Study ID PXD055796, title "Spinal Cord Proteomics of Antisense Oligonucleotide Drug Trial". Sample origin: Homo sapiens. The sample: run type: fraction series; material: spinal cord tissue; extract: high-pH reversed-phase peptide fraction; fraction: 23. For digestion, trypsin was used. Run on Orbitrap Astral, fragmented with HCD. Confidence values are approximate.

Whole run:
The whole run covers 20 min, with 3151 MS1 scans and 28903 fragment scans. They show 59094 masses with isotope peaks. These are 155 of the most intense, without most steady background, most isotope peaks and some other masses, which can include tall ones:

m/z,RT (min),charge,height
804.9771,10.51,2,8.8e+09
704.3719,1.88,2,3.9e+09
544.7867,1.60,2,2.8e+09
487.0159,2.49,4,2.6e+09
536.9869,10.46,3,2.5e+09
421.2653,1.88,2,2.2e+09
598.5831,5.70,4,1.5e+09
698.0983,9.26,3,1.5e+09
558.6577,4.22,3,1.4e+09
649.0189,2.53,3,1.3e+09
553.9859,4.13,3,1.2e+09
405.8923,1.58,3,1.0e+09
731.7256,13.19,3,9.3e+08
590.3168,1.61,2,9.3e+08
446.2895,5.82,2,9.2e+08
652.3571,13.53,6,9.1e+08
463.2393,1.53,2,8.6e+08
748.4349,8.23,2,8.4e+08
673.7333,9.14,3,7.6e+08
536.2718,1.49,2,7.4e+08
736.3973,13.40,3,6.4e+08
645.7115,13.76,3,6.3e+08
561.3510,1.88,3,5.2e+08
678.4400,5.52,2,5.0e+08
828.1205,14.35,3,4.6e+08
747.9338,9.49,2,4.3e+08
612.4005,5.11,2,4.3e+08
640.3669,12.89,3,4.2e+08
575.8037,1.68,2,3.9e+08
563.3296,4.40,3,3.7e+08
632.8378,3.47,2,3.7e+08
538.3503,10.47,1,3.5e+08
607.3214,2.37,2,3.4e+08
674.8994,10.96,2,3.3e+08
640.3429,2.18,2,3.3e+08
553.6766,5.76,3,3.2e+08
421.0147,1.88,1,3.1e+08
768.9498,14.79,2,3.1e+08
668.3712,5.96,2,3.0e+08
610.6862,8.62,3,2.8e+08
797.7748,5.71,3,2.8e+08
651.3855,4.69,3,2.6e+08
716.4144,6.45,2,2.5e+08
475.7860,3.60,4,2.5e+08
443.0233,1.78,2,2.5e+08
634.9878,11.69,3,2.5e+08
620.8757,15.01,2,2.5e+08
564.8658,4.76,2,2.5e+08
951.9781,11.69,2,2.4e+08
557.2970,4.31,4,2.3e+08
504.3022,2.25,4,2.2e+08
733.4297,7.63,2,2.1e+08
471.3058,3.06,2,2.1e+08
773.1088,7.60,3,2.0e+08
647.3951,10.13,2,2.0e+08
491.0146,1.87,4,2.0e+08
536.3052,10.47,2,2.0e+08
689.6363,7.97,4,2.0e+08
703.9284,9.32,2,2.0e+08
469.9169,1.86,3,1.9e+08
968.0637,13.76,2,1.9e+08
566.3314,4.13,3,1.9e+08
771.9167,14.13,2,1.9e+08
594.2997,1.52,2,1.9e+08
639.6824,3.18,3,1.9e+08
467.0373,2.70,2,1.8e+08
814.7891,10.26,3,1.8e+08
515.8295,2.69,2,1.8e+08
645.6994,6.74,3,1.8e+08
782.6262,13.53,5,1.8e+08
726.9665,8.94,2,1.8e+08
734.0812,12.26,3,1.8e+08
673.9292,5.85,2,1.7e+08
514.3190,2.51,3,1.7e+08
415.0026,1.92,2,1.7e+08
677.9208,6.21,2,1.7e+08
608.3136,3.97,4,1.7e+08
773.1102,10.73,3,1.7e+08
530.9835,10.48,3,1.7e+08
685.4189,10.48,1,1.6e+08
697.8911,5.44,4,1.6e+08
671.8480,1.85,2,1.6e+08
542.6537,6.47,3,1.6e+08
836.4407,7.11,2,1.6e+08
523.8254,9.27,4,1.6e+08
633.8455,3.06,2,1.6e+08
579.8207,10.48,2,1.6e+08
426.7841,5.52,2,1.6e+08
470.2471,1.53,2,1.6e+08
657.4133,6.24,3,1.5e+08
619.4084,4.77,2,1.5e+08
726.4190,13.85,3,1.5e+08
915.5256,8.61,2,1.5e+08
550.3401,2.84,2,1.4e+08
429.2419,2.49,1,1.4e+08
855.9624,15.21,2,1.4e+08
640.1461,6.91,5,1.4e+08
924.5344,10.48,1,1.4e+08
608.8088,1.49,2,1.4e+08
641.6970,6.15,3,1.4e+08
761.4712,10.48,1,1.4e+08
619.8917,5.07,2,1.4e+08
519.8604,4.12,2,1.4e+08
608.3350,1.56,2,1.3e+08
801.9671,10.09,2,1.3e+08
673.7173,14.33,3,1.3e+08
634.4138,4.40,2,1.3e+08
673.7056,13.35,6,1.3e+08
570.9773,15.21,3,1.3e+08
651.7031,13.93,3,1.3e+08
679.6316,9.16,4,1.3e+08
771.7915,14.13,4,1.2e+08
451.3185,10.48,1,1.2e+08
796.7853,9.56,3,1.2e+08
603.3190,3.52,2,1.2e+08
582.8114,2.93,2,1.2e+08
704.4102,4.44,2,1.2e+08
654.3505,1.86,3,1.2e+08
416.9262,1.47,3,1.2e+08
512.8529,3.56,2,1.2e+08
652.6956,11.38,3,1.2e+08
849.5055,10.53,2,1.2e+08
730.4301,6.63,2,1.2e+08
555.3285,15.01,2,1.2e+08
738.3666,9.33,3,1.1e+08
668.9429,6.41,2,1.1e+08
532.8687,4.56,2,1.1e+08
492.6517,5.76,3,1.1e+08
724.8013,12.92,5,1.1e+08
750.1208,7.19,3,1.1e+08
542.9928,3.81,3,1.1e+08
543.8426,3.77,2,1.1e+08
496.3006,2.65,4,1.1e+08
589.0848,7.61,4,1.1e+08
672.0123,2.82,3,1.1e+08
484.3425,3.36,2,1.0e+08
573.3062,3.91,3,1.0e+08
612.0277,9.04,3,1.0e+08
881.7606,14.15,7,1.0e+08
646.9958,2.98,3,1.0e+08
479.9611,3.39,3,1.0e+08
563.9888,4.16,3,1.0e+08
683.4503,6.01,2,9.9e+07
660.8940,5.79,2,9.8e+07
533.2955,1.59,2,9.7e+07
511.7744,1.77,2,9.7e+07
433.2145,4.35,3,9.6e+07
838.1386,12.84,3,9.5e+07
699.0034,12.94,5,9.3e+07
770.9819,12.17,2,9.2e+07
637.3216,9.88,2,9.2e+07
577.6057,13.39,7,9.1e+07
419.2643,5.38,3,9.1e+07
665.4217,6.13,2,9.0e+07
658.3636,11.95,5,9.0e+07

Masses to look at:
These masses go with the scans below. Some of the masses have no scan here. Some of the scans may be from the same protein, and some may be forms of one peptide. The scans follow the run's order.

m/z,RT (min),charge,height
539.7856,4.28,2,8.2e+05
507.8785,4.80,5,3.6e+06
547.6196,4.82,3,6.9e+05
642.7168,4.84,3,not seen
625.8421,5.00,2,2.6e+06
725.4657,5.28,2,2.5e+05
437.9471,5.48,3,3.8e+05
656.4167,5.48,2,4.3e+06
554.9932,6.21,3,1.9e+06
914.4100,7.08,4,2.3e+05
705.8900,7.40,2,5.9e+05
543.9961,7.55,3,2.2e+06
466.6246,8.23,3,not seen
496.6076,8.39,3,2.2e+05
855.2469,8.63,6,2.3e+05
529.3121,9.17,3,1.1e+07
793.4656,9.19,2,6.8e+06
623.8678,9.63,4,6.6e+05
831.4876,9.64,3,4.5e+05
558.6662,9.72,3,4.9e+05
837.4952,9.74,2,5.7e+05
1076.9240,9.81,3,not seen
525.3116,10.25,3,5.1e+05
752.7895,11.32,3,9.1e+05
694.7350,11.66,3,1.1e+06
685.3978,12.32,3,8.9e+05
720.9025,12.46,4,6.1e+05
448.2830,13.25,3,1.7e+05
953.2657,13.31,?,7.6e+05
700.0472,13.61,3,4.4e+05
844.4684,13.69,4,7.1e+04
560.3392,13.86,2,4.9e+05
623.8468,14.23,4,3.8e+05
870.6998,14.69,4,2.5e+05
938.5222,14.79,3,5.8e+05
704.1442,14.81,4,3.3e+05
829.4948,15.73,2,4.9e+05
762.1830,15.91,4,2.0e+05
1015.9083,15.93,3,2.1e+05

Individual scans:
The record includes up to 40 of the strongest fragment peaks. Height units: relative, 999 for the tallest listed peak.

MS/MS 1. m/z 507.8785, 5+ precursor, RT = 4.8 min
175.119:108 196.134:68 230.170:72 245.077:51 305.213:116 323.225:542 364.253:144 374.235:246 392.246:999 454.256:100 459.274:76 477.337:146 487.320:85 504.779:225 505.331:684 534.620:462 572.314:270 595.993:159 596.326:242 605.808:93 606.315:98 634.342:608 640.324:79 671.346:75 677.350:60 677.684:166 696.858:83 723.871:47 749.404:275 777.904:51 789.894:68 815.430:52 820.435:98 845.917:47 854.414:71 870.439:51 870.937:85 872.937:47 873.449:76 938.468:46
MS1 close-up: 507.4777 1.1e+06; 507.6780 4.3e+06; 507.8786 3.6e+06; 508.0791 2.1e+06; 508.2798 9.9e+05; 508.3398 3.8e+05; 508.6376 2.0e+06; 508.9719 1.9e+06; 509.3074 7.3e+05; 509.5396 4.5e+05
Possible sequences: not identified

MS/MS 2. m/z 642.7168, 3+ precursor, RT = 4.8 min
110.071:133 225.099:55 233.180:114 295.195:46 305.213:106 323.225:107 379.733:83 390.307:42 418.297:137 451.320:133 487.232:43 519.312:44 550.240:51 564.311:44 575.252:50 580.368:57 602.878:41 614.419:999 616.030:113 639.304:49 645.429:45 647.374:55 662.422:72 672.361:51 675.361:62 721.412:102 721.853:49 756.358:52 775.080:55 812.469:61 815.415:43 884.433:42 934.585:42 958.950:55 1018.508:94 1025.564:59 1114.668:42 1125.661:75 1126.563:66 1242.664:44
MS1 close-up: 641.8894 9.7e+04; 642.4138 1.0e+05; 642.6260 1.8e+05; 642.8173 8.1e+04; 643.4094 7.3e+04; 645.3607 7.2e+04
Possible sequences:
* (+304.21)-DVGAQILLHSHK(+304.21): 90%
Identified fragments: 110.071 = immonium H, 305.213 = whole tag, 451.320 = y1, 519.312 = b2, 647.374 = b4, 812.469 = y4, 1114.668 = b8

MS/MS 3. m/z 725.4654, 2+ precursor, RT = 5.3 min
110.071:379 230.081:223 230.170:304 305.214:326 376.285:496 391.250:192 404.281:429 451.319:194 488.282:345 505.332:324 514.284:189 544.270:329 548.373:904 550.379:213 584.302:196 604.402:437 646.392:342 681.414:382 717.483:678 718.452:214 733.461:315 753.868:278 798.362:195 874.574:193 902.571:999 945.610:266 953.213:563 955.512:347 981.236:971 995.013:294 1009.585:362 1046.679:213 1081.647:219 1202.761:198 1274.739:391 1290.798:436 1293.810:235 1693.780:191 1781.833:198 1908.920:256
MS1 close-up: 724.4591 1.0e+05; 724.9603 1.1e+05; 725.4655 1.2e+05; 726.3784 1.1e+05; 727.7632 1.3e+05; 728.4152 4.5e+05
Possible sequences:
* (+304.21)-VTVLGQPK(+304.21): 99%
Identified fragments: 305.214 = whole tag, 376.285 = a1, 404.281 = b1, 451.319 = y1, 505.332 = b2, 548.373 = y2, 604.402 = b3, 717.483 = b4, 733.461 = y4, 874.574 = a6, 902.571 = b6, 945.610 = y6

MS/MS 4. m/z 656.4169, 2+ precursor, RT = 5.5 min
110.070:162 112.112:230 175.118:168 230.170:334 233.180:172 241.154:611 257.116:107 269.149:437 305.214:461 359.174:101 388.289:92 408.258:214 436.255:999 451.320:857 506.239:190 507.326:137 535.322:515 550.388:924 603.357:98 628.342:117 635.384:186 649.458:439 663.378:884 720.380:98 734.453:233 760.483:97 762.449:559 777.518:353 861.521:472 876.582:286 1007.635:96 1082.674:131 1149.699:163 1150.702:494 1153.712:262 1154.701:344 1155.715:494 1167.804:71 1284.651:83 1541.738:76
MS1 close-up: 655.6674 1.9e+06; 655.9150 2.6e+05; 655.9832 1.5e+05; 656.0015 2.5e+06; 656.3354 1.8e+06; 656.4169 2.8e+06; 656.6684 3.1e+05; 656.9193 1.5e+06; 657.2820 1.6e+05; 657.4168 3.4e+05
Possible sequences:
* (+304.21)-MVVLGGK(+304.21): 85%
Identified fragments: 305.214 = whole tag, 408.258 = a1, 436.255 = b1, 451.320 = y1, 507.326 = a2, 535.322 = b2, 760.483 = y5-NH3, 777.518 = y5, 861.521 = b6, 876.582 = y6

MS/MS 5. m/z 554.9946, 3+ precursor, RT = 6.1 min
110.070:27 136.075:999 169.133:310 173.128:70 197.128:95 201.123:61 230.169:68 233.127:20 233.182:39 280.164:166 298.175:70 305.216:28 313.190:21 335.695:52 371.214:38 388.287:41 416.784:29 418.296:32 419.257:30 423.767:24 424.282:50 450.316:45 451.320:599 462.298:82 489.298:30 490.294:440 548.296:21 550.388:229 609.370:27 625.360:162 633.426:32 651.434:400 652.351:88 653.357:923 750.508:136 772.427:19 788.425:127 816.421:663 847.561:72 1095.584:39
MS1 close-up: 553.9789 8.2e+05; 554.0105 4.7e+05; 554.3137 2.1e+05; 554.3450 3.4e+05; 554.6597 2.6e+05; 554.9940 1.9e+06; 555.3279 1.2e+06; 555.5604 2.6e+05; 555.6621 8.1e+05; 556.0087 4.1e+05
Possible sequences:
* (+304.21)-GGAYYPVTVK(+304.21): 99%
Identified fragments: 136.075 = immonium Y, 169.133 = internal PV-CO, 173.128 = internal VT-CO, 197.128 = internal PV, 201.123 = internal VT, 280.164 = internal PVT-H2O, 298.175 = internal PVT, 305.216 = whole tag, 419.257 = b2, 424.282 = y5++, 451.320 = y1, 462.298 = a3, 490.294 = b3, 550.388 = y2, 625.360 = a4, 633.426 = y3-H2O, 651.434 = y3, 653.357 = b4, 750.508 = y4, 788.425 = a5, 816.421 = b5, 847.561 = y5, 1095.584 = b8-H2O

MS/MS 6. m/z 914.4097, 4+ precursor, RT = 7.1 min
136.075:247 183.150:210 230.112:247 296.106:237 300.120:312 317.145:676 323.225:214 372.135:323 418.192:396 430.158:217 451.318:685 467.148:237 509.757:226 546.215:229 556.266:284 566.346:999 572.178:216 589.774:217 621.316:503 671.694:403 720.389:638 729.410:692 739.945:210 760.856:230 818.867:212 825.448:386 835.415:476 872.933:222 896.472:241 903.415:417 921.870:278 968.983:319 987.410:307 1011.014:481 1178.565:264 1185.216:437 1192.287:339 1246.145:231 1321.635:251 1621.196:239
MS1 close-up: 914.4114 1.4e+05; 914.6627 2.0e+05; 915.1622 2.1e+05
Possible sequences:
* (+304.21)-GDSGVDTQNSEGNADEEDPLGPNC(+57.02)YYDK(+304.21): 90%
Identified fragments: 136.075 = immonium Y, 372.135 = internal PNC(+57.02), 430.158 = internal NADE, 451.318 = y1, 566.346 = y2, 621.316 = b4, 720.389 = b5, 729.410 = y3, 835.415 = b6, 1178.565 = b9

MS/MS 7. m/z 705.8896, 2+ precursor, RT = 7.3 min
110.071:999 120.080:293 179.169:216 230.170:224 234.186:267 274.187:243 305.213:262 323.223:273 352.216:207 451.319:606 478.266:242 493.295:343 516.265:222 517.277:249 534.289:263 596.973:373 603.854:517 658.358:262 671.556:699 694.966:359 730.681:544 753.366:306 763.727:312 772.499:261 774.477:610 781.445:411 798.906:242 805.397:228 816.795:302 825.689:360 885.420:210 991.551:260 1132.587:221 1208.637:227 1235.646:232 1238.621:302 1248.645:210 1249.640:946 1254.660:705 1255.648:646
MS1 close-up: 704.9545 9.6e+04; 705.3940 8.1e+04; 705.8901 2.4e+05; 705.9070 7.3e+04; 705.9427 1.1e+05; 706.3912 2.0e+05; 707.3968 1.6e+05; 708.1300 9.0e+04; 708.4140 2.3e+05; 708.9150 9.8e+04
Possible sequences:
* (+304.21)-TSLPAPMFSR: 90%
Identified fragments: 120.080 = immonium F, 305.213 = whole tag, 493.295 = b2, 774.477 = b5, 805.397 = y7

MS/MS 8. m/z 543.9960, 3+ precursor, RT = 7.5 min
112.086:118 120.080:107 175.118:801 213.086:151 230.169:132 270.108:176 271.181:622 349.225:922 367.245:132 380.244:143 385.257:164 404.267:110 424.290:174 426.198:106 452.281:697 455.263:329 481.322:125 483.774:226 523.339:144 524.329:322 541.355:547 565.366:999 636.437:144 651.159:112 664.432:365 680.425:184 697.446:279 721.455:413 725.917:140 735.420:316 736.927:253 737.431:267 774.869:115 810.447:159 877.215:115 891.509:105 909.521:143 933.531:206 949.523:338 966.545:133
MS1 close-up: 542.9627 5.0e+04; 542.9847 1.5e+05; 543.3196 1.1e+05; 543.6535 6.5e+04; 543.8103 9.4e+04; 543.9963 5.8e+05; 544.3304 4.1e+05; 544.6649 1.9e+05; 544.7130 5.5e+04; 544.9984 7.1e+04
Possible sequences:
* (+304.21)-FLVGPDGVPLRR: 99%
Identified fragments: 112.086 = immonium R-NH3, 120.080 = immonium F, 175.118 = y1, 213.086 = internal PD, 270.108 = internal GPD, 271.181 = y4++, 349.225 = y6++, 367.245 = internal PLR, 424.290 = a1, 452.281 = b1, 455.263 = y8++, 483.774 = y9++, 524.329 = y4-NH3, 541.355 = y4, 565.366 = b2, 636.437 = a3, 664.432 = b3, 680.425 = y6-NH3, 697.446 = y6, 721.455 = b4, 891.509 = y8-H2O, 909.521 = y8, 933.531 = b6, 949.523 = y9-NH3, 966.545 = y9

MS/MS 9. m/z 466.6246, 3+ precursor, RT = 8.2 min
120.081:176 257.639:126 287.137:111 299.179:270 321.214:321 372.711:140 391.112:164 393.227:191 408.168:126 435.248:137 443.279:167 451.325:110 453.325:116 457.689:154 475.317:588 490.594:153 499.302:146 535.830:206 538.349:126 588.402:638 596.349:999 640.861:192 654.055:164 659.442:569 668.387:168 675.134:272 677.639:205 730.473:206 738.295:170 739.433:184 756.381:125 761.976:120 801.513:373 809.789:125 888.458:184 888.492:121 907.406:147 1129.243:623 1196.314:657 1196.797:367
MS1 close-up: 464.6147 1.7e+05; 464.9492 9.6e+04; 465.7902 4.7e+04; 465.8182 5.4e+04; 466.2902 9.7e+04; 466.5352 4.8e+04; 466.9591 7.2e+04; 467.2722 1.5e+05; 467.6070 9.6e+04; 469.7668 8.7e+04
Possible sequences:
* (+304.21)-GLLAAAPGLGPR selected as M+1: 99%
Identified fragments: 475.317 = b2, 499.302 = y5, 588.402 = b3, 596.349 = y6, 659.442 = b4, 730.473 = b5, 801.513 = b6

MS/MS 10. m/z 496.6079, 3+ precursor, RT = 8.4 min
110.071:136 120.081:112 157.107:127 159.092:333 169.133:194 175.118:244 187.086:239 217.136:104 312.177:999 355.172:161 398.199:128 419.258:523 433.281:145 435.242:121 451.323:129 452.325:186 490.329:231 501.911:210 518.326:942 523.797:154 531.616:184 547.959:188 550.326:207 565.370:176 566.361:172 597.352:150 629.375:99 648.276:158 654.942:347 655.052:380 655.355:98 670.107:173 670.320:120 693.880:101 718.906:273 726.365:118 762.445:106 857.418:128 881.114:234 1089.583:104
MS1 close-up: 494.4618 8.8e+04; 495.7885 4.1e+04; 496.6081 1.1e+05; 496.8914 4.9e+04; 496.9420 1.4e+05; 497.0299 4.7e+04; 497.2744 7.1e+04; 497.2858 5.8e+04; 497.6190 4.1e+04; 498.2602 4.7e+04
Possible sequences:
* (+304.21)-NVIMWLDHR: 99%
Identified fragments: 110.071 = immonium H, 157.107 = y1-H2O, 159.092 = immonium W, 175.118 = y1, 312.177 = y2, 355.172 = y5-NH3++, 419.258 = b1, 490.329 = a2, 518.326 = b2, 726.365 = y5, 762.445 = b4, 857.418 = y6

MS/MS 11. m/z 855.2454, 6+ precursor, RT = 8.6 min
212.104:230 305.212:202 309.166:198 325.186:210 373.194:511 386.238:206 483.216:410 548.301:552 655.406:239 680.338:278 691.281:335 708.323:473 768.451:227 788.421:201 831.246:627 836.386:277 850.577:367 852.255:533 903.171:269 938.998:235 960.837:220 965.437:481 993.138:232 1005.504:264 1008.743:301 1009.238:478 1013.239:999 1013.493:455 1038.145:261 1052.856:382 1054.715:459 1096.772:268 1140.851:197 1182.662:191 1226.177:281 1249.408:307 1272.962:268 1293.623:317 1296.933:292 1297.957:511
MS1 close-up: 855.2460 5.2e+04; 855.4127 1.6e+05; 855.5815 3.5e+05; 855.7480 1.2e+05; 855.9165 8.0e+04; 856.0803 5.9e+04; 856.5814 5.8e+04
Possible sequences: unassigned

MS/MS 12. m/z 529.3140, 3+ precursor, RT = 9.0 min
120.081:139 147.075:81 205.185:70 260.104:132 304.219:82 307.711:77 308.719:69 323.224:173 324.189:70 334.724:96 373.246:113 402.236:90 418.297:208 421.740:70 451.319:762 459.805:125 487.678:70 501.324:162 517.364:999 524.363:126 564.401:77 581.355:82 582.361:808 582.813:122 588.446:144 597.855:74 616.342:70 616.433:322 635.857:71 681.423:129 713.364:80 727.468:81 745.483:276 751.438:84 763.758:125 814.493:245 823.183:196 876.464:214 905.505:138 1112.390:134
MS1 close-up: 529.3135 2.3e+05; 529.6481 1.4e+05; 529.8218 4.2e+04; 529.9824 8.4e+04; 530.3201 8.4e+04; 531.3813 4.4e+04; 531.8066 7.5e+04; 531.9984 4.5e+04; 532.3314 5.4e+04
Possible sequences:
* (+304.21)-LVVEC(+57.02)VMK(+304.21): 99%
Identified fragments: 260.104 = internal C(+57.02)V, 418.297 = b1, 451.319 = y1, 517.364 = b2, 582.361 = y2, 616.433 = b3, 681.423 = y3, 727.468 = b4-H2O, 905.505 = b5

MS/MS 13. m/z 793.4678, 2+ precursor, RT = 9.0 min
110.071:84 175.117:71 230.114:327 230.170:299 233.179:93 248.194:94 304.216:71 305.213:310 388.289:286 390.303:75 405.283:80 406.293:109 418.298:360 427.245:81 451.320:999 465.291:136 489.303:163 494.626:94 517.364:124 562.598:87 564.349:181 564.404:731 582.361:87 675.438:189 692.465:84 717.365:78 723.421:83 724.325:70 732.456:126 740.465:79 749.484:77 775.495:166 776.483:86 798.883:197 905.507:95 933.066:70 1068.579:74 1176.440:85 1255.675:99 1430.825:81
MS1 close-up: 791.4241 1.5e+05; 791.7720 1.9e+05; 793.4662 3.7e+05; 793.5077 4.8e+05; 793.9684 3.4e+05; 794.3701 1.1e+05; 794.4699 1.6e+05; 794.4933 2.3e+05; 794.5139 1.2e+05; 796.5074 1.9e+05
Same neutral mass as scan 12, in a different charge state and at about the same time. Shared peaks include that scan's b1, b2, b5, y1 and y2.
Possible sequences:
* (+304.21)-LVVEC(+57.02)VMK(+304.21): 99%
Identified fragments: 305.213 = whole tag, 390.303 = a1, 418.298 = b1, 451.320 = y1, 517.364 = b2, 564.349 = y2-H2O, 582.361 = y2, 905.507 = b5

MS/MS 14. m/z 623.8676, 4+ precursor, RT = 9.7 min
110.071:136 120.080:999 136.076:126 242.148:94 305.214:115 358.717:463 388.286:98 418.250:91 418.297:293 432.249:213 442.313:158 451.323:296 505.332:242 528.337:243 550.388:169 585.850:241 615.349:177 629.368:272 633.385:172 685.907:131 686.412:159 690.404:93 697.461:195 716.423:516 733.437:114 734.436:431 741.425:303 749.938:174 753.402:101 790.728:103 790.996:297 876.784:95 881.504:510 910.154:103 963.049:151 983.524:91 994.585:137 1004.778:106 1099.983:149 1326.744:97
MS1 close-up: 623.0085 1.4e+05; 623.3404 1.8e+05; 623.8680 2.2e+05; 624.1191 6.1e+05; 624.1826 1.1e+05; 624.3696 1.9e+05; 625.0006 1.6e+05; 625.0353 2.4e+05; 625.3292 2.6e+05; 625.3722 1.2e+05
Possible sequences:
* (+304.21)-LSQTFLQLSDGDK(+304.21)K(+304.21): 99%
Identified fragments: 120.080 = immonium F, 242.148 = internal LQ, 305.214 = whole tag, 418.297 = b1, 442.313 = y2++, 451.323 = y1, 505.332 = b2, 528.337 = y4++, 585.850 = y5++, 629.368 = y6++, 633.385 = b3, 685.907 = y7++, 686.412 = y7++ iso1, 716.423 = b4-H2O, 734.436 = b4, 741.425 = y8-NH3++, 749.938 = y8++, 881.504 = b5, 994.585 = b6

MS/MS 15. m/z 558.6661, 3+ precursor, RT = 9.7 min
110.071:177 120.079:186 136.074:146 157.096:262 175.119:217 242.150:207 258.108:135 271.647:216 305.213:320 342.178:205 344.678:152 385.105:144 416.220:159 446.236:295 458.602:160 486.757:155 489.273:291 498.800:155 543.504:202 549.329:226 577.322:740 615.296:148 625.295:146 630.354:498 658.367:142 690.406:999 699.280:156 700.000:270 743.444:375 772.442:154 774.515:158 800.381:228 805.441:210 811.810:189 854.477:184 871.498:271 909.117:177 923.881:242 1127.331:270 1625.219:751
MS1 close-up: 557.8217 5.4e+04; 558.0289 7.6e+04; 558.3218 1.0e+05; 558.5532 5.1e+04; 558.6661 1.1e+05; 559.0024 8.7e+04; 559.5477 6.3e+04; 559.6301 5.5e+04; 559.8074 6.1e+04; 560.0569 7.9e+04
Possible sequences:
* (+304.21)-NGTILQLAISPSR: 99%
Identified fragments: 175.119 = y1, 242.150 = internal LQ, 271.647 = y5-NH3++, 305.213 = whole tag, 342.178 = y3-NH3, 446.236 = y4, 549.329 = y10++, 577.322 = b3, 630.354 = y6, 690.406 = b4, 743.444 = y7, 854.477 = y8-NH3, 871.498 = y8

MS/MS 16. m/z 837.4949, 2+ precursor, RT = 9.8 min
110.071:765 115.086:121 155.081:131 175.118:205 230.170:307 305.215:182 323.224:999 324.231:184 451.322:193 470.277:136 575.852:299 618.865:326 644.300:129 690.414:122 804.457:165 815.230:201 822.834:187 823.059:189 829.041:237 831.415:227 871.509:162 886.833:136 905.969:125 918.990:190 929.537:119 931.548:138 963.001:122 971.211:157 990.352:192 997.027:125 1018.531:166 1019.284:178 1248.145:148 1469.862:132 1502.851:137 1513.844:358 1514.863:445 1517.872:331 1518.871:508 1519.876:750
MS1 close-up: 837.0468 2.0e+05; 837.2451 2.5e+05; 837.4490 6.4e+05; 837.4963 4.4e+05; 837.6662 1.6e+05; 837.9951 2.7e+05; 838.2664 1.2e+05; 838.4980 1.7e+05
Same neutral mass as scan 15, in a different charge state and at about the same time. The peaks in common include that scan's b4, y1 and y8.
Possible sequences:
* (+304.21)-NGTILQLAISPSR: 90%
Identified fragments: 175.118 = y1, 305.215 = whole tag, 690.414 = b4, 871.509 = y8, 931.548 = b6

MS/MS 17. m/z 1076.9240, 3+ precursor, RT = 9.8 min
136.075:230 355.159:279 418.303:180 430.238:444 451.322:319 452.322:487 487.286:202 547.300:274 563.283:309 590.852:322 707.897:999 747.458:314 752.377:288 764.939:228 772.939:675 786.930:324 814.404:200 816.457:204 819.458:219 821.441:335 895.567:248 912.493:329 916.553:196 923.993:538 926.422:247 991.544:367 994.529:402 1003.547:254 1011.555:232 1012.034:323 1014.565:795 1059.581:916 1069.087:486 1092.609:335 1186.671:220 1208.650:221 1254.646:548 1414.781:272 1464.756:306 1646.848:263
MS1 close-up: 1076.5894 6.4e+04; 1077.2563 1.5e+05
Possible sequences:
* (+304.21)-QSNNK(+304.21)YAASSYLSLTPEQWK(+304.21) selected as M+1: 80%
Identified fragments: 136.075 = immonium Y, 355.159 = internal PEQ, 451.322 = y1, 590.852 = b5++, 707.897 = b7++, 786.930 = b9++, 819.458 = y11-H2O++, 821.441 = b10-H2O++, 991.544 = y5, 1012.034 = b13++, 1059.581 = b14-H2O++, 1092.609 = y6, 1414.781 = b7

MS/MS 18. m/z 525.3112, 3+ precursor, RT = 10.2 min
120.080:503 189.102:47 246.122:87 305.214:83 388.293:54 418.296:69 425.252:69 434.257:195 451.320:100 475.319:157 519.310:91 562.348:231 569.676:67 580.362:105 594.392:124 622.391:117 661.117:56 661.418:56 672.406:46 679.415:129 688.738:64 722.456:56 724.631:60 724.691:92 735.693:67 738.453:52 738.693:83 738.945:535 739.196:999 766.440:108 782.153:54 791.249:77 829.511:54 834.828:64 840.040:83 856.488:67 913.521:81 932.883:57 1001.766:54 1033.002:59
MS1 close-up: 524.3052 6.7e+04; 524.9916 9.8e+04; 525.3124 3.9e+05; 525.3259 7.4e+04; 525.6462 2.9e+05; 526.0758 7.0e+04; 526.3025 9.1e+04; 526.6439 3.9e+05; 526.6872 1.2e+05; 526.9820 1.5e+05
Possible sequences: unidentified

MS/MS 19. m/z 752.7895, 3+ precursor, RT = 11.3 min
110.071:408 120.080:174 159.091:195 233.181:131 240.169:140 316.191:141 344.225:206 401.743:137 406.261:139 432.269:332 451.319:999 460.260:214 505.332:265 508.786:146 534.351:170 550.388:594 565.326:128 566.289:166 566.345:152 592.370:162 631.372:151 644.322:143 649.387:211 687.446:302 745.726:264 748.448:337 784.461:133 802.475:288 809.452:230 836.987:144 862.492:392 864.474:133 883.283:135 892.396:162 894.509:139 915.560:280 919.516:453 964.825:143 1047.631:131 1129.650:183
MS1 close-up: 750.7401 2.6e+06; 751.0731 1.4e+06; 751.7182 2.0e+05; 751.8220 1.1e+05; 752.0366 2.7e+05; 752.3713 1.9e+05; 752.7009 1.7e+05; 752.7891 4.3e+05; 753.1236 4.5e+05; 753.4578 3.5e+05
Possible sequences:
* (+304.21)-TVSGVNGPLVILDHVK(+304.21): 99%
Identified fragments: 110.071 = immonium H, 344.225 = y3++, 401.743 = y4++, 406.261 = b1, 451.319 = y1, 505.332 = b2, 550.388 = y2, 592.370 = b3, 631.372 = b4-H2O, 649.387 = b4, 687.446 = y3, 748.448 = b5, 784.461 = y4-H2O, 802.475 = y4, 862.492 = b6, 894.509 = b15-H2O++, 915.560 = y5, 919.516 = b7, 1129.650 = b9

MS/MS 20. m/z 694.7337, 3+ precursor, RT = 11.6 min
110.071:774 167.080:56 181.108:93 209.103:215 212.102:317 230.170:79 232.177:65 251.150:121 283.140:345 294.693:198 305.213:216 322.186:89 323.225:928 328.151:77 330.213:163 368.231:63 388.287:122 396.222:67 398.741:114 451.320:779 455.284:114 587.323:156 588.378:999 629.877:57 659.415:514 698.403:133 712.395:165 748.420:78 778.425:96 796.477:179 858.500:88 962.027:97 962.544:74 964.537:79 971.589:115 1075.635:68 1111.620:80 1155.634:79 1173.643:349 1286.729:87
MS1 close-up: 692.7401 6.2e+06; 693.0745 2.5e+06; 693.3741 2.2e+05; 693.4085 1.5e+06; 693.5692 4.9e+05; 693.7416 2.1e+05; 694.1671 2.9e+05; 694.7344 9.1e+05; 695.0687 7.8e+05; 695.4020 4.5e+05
Possible sequences: unknown

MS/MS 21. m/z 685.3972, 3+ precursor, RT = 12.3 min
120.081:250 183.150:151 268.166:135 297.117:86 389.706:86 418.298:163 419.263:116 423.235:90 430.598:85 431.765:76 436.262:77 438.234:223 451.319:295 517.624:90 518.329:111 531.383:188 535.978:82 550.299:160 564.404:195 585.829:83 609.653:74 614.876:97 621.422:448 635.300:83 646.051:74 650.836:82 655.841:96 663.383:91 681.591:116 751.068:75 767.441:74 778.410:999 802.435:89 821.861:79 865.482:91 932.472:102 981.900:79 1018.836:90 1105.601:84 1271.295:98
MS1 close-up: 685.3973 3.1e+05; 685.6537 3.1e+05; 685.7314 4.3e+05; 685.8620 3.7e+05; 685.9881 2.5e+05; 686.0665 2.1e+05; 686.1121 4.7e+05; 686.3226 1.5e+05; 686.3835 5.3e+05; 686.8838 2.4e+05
Possible sequences:
* (+304.21)-NMIDPLGTSSLGLK(+304.21): 99%
Identified fragments: 268.166 = internal PLG, 419.263 = b1, 451.319 = y1, 550.299 = b2, 564.404 = y2, 621.422 = y3, 663.383 = b3, 778.410 = b4

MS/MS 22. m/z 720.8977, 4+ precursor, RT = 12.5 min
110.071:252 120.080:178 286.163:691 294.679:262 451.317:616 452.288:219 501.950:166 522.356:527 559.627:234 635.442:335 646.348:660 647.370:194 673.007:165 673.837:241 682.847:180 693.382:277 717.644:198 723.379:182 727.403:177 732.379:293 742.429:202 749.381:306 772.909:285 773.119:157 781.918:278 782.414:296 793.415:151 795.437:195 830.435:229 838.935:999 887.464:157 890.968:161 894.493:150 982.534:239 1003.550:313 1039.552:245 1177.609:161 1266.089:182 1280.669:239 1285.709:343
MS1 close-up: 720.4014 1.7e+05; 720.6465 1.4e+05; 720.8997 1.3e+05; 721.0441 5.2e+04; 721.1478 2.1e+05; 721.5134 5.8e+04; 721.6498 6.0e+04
Possible sequences:
* (+304.21)-ASYVAWGHSTVVNPWGEVLAK(+304.21) selected as M+1: 99%
Identified fragments: 110.071 = immonium H, 451.317 = y1, 522.356 = y2, 635.442 = y3, 673.837 = b10-H2O++, 682.847 = b10++, 723.379 = b11-H2O++, 732.379 = b11++, 772.909 = b12-H2O++, 781.918 = b12++, 782.414 = b12++ iso1, 830.435 = b13-NH3++, 838.935 = b13++, 887.464 = b14++, 982.534 = b6, 1039.552 = b7

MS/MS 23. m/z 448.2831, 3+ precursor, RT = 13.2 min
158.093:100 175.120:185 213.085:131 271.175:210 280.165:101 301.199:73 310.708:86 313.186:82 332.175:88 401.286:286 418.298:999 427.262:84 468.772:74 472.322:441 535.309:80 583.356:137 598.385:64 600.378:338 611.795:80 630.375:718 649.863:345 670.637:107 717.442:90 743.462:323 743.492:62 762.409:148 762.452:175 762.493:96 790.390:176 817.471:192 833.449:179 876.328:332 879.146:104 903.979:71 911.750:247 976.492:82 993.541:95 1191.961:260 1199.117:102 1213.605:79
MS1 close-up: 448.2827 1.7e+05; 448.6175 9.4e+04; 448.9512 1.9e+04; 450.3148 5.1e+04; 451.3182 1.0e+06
Possible sequences:
* (+304.21)-LPDLQAILR: 99%
Identified fragments: 158.093 = y1-NH3, 175.120 = y1, 213.085 = internal PD, 271.175 = y2-NH3, 313.186 = internal LQA, 401.286 = y3, 418.298 = b1, 472.322 = y4, 583.356 = y5-NH3, 600.378 = y5, 630.375 = b3, 743.462 = b4

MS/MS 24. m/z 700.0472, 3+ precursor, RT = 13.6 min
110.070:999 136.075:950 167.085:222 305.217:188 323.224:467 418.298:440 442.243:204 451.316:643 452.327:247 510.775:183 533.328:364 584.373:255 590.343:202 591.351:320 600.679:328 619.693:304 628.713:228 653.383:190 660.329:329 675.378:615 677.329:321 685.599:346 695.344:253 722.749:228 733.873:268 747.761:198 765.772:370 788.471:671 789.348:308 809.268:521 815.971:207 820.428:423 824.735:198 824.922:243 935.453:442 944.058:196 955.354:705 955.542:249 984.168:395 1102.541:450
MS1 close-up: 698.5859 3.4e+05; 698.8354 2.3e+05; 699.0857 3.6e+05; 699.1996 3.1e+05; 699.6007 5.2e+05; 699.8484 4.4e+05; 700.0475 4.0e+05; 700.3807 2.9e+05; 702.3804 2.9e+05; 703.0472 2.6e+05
Possible sequences:
* (+304.21)-LPC(+57.02)IYLVDSGGAYLPR: 90%
Identified fragments: 136.075 = immonium Y, 418.298 = b1, 675.378 = b3, 788.471 = b4, 820.428 = y8, 935.453 = y9

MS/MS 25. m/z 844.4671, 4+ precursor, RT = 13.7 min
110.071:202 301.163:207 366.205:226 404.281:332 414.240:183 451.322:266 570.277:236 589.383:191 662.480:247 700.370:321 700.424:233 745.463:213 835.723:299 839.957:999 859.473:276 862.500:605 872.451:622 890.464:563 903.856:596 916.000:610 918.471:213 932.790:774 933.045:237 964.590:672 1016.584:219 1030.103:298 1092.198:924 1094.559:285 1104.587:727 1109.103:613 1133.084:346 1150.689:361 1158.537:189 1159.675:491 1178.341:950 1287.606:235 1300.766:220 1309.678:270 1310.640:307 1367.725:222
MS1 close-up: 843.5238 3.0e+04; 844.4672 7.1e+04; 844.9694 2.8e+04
Possible sequences: not identified

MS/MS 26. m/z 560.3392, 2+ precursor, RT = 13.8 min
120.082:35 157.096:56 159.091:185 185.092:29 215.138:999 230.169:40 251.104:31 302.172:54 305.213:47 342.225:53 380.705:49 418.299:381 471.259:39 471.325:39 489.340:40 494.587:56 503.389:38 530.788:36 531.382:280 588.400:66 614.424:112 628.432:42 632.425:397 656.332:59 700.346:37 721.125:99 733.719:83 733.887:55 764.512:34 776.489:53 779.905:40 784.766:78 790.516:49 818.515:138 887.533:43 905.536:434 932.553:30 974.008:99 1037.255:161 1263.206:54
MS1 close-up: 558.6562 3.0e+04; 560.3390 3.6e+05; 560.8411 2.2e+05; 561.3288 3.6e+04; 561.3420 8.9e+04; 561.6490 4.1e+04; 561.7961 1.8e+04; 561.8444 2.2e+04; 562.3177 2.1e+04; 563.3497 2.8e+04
Possible sequences:
* (+304.21)-LITWSPV: 95%
Identified fragments: 157.096 = internal SP-CO, 159.091 = immonium W, 185.092 = internal SP, 215.138 = y2, 302.172 = y3, 305.213 = whole tag, 418.299 = b1, 503.389 = a2, 531.382 = b2, 614.424 = b3-H2O, 632.425 = b3, 790.516 = a4, 818.515 = b4, 887.533 = b5-H2O, 905.536 = b5

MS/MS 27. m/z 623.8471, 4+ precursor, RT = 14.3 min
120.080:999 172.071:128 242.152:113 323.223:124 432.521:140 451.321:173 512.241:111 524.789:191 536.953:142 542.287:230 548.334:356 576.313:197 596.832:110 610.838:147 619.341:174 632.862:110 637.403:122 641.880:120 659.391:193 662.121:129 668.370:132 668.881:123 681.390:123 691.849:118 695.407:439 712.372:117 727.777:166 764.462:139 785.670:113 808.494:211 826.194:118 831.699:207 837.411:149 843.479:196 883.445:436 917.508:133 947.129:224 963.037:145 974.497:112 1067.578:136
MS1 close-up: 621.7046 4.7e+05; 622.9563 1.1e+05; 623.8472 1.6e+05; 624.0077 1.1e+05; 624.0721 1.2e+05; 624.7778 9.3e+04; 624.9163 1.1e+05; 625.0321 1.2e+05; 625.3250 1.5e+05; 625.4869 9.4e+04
Possible sequences:
* (+304.21)-TQFSDVLDLYLGTHFK(+304.21): 90%
Identified fragments: 120.080 = immonium F, 451.321 = y1, 619.341 = prec-H2O++++, 632.862 = y8-H2O++, 641.880 = y8++, 681.390 = b3, 883.445 = b5

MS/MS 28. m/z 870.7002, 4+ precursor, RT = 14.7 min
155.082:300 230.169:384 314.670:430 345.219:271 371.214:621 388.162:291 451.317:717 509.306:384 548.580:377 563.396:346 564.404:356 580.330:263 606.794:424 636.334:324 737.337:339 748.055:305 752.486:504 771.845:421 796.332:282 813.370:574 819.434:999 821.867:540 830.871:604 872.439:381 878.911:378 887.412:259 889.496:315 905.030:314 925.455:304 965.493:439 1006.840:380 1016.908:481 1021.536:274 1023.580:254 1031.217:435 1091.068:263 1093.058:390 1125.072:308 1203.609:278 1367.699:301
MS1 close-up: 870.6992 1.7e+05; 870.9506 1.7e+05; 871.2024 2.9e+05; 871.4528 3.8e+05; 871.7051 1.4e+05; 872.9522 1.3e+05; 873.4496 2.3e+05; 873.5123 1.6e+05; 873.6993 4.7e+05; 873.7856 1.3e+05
Possible sequences:
* (+304.21)-EGHLFYC(+57.02)TC(+57.02)STLPGLLQSMDLSTLK(+304.21): 90%
Identified fragments: 314.670 = b3++, 371.214 = b4++, 451.317 = y1, 509.306 = internal PGLLQ, 564.404 = y2, 752.486 = y4, 821.867 = b11-H2O++, 830.871 = b11++, 887.412 = b12++

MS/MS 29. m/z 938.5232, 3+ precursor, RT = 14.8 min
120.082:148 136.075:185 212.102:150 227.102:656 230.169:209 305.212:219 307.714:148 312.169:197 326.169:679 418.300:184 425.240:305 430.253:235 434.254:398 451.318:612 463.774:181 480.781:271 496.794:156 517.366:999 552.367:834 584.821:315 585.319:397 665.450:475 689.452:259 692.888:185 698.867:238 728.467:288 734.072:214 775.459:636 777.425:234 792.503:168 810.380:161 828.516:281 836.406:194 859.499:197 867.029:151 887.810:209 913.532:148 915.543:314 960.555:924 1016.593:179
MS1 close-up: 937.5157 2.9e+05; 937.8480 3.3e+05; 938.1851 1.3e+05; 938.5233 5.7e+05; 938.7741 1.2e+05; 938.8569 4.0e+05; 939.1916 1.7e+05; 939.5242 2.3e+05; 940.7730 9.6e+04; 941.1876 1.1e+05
Possible sequences:
* (+304.21)-LVPNMTPEVVGEQVTSYLTK(+304.21): 99%
Identified fragments: 136.075 = immonium Y, 212.102 = internal PN, 227.102 = internal PE, 305.212 = whole tag, 326.169 = internal PEV, 418.300 = b1, 425.240 = internal PEVV, 451.318 = y1, 517.366 = b2, 552.367 = y2, 665.450 = y3, 728.467 = b4, 828.516 = y4, 859.499 = b5, 915.543 = y5, 960.555 = b6, 1016.593 = y6

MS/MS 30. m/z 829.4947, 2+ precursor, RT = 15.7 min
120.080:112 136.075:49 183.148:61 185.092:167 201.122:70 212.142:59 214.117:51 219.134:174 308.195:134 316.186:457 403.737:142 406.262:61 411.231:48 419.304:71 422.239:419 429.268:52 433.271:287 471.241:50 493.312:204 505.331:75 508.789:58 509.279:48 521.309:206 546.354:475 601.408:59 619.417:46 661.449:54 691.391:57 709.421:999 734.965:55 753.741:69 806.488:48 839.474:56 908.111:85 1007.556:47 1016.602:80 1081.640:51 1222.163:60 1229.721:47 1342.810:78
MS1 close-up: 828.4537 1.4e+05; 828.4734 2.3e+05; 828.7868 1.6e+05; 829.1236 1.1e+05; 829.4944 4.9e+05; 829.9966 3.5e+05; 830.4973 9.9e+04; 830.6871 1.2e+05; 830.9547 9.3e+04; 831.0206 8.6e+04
Possible sequences:
* (+304.21)-QIYPPINVLPSL: 99%
Identified fragments: 136.075 = immonium Y, 185.092 = internal PS, 201.122 = y2-H2O, 214.117 = internal NV, 219.134 = y2, 308.195 = internal PPI, 316.186 = y3, 422.239 = internal PPIN, 429.268 = y4, 433.271 = b1, 521.309 = internal PPINV, 546.354 = b2, 709.421 = b3, 806.488 = b4, 1016.602 = b6, 1229.721 = b8, 1342.810 = b9

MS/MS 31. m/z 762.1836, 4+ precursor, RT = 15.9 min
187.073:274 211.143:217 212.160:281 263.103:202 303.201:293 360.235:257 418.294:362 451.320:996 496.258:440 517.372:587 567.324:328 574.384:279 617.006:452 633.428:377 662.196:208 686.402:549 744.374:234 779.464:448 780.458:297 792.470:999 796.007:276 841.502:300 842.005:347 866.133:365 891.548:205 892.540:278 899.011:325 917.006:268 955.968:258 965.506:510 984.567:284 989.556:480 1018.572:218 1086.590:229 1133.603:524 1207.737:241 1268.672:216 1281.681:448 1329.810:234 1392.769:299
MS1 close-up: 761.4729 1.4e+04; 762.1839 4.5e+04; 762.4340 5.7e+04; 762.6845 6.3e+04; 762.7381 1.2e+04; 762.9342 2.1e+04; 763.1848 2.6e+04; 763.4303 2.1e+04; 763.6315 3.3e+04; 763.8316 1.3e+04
Possible sequences:
* (+304.21)-LVFDIPVFHPLVDPTSGELDVK(+304.21): 90%
Identified fragments: 418.294 = b1, 451.320 = y1, 517.372 = b2, 779.464 = b4, 841.502 = b12++, 842.005 = b12++ iso1, 892.540 = b5, 899.011 = b13++

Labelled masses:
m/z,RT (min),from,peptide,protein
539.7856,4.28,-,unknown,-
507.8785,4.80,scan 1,unknown,-
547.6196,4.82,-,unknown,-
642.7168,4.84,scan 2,(+304.21)-DVGAQILLHSHK(+304.21),CNDP2
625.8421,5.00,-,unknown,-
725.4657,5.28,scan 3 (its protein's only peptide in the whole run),(+304.21)-VTVLGQPK(+304.21),Immunoglobulin lambda-1 light chain (P0DOX8) (or a close relative) (rests on one peptide)
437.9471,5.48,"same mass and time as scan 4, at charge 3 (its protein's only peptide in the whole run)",(+304.21)-MVVLGGK(+304.21),KLHL6 (rests on one peptide)
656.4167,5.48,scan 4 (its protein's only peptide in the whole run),(+304.21)-MVVLGGK(+304.21),KLHL6 (rests on one peptide)
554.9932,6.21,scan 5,(+304.21)-GGAYYPVTVK(+304.21),MCCC2
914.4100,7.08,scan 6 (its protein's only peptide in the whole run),(+304.21)-GDSGVDTQNSEGNADEEDPLGPNC(+57.02)YYDK(+304.21),LSM14A (rests on one peptide)
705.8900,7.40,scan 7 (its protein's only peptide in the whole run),(+304.21)-TSLPAPMFSR,OSBPL2 (rests on one peptide)
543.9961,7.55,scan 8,(+304.21)-FLVGPDGVPLRR,GPX1
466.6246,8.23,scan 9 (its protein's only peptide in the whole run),(+304.21)-GLLAAAPGLGPR selected as M+1,CXorf38 (rests on one peptide)
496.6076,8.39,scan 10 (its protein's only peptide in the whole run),(+304.21)-NVIMWLDHR,FGGY (rests on one peptide)
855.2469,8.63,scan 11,unknown,-
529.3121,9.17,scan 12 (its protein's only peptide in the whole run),(+304.21)-LVVEC(+57.02)VMK(+304.21),FABP4 (rests on one peptide)
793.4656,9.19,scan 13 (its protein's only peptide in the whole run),(+304.21)-LVVEC(+57.02)VMK(+304.21),FABP4 (rests on one peptide)
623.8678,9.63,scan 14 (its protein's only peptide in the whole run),(+304.21)-LSQTFLQLSDGDK(+304.21)K(+304.21),DOCK2 (rests on one peptide)
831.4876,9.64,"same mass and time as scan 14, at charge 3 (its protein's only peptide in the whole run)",(+304.21)-LSQTFLQLSDGDK(+304.21)K(+304.21),DOCK2 (rests on one peptide)
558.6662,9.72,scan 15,(+304.21)-NGTILQLAISPSR,ELMO2
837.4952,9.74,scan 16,(+304.21)-NGTILQLAISPSR,ELMO2
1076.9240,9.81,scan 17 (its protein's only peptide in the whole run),(+304.21)-QSNNK(+304.21)YAASSYLSLTPEQWK(+304.21) selected as M+1 (uncertain),"Immunoglobulin lambda-1 light chain (P0DOX8) (or a close relative), if the peptide is right (rests on one peptide)"
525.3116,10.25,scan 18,unknown,-
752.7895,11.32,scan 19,(+304.21)-TVSGVNGPLVILDHVK(+304.21),ATP6V1B2
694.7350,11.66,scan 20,unknown,-
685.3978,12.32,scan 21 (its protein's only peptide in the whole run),(+304.21)-NMIDPLGTSSLGLK(+304.21),SLC6A5 (rests on one peptide)
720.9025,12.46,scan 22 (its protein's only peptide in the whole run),(+304.21)-ASYVAWGHSTVVNPWGEVLAK(+304.21) selected as M+1,NIT2 (rests on one peptide)
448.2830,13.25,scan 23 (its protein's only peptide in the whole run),(+304.21)-LPDLQAILR,NCKIPSD (rests on one peptide)
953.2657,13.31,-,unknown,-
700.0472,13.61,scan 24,(+304.21)-LPC(+57.02)IYLVDSGGAYLPR,MCCC2
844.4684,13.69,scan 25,unknown,-
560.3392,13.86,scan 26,(+304.21)-LITWSPV,GPX1
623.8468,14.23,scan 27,(+304.21)-TQFSDVLDLYLGTHFK(+304.21),SACS
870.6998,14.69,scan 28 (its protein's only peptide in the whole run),(+304.21)-EGHLFYC(+57.02)TC(+57.02)STLPGLLQSMDLSTLK(+304.21),ALG13 (rests on one peptide)
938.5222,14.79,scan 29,(+304.21)-LVPNMTPEVVGEQVTSYLTK(+304.21),CNDP2
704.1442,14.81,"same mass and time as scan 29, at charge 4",(+304.21)-LVPNMTPEVVGEQVTSYLTK(+304.21),CNDP2
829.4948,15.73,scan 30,(+304.21)-QIYPPINVLPSL,ATP6V1B2 (or a close relative)
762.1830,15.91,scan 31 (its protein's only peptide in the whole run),(+304.21)-LVFDIPVFHPLVDPTSGELDVK(+304.21),AKTIP (rests on one peptide)
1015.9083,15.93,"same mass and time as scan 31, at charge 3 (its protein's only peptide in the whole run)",(+304.21)-LVFDIPVFHPLVDPTSGELDVK(+304.21),AKTIP (rests on one peptide)

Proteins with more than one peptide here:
- Scans 2 and 29: 2 peptides of Cytosolic non-specific dipeptidase (CNDP2, Q96KP4). These scans cover residues 290-301 and 344-363 of its 475 residues.
- Scans 5 and 24: 2 peptides of Methylcrotonoyl-CoA carboxylase beta chain, mitochondrial (MCCC2, Q9HCC0). These scans cover residues 142-151 and 165-180 of its 563 residues.
- Scans 8 and 26: 2 peptides of Glutathione peroxidase 1 (GPX1, P07203). These scans cover residues 149-155 and 167-178 of its 203 residues.
- Scans 19 and 30: 2 peptides of V-type proton ATPase subunit B, brain isoform (ATP6V1B2, P21281). These scans cover residues 49-64 and 387-398 of its 511 residues. 1 of the peptides could also come from a close relative.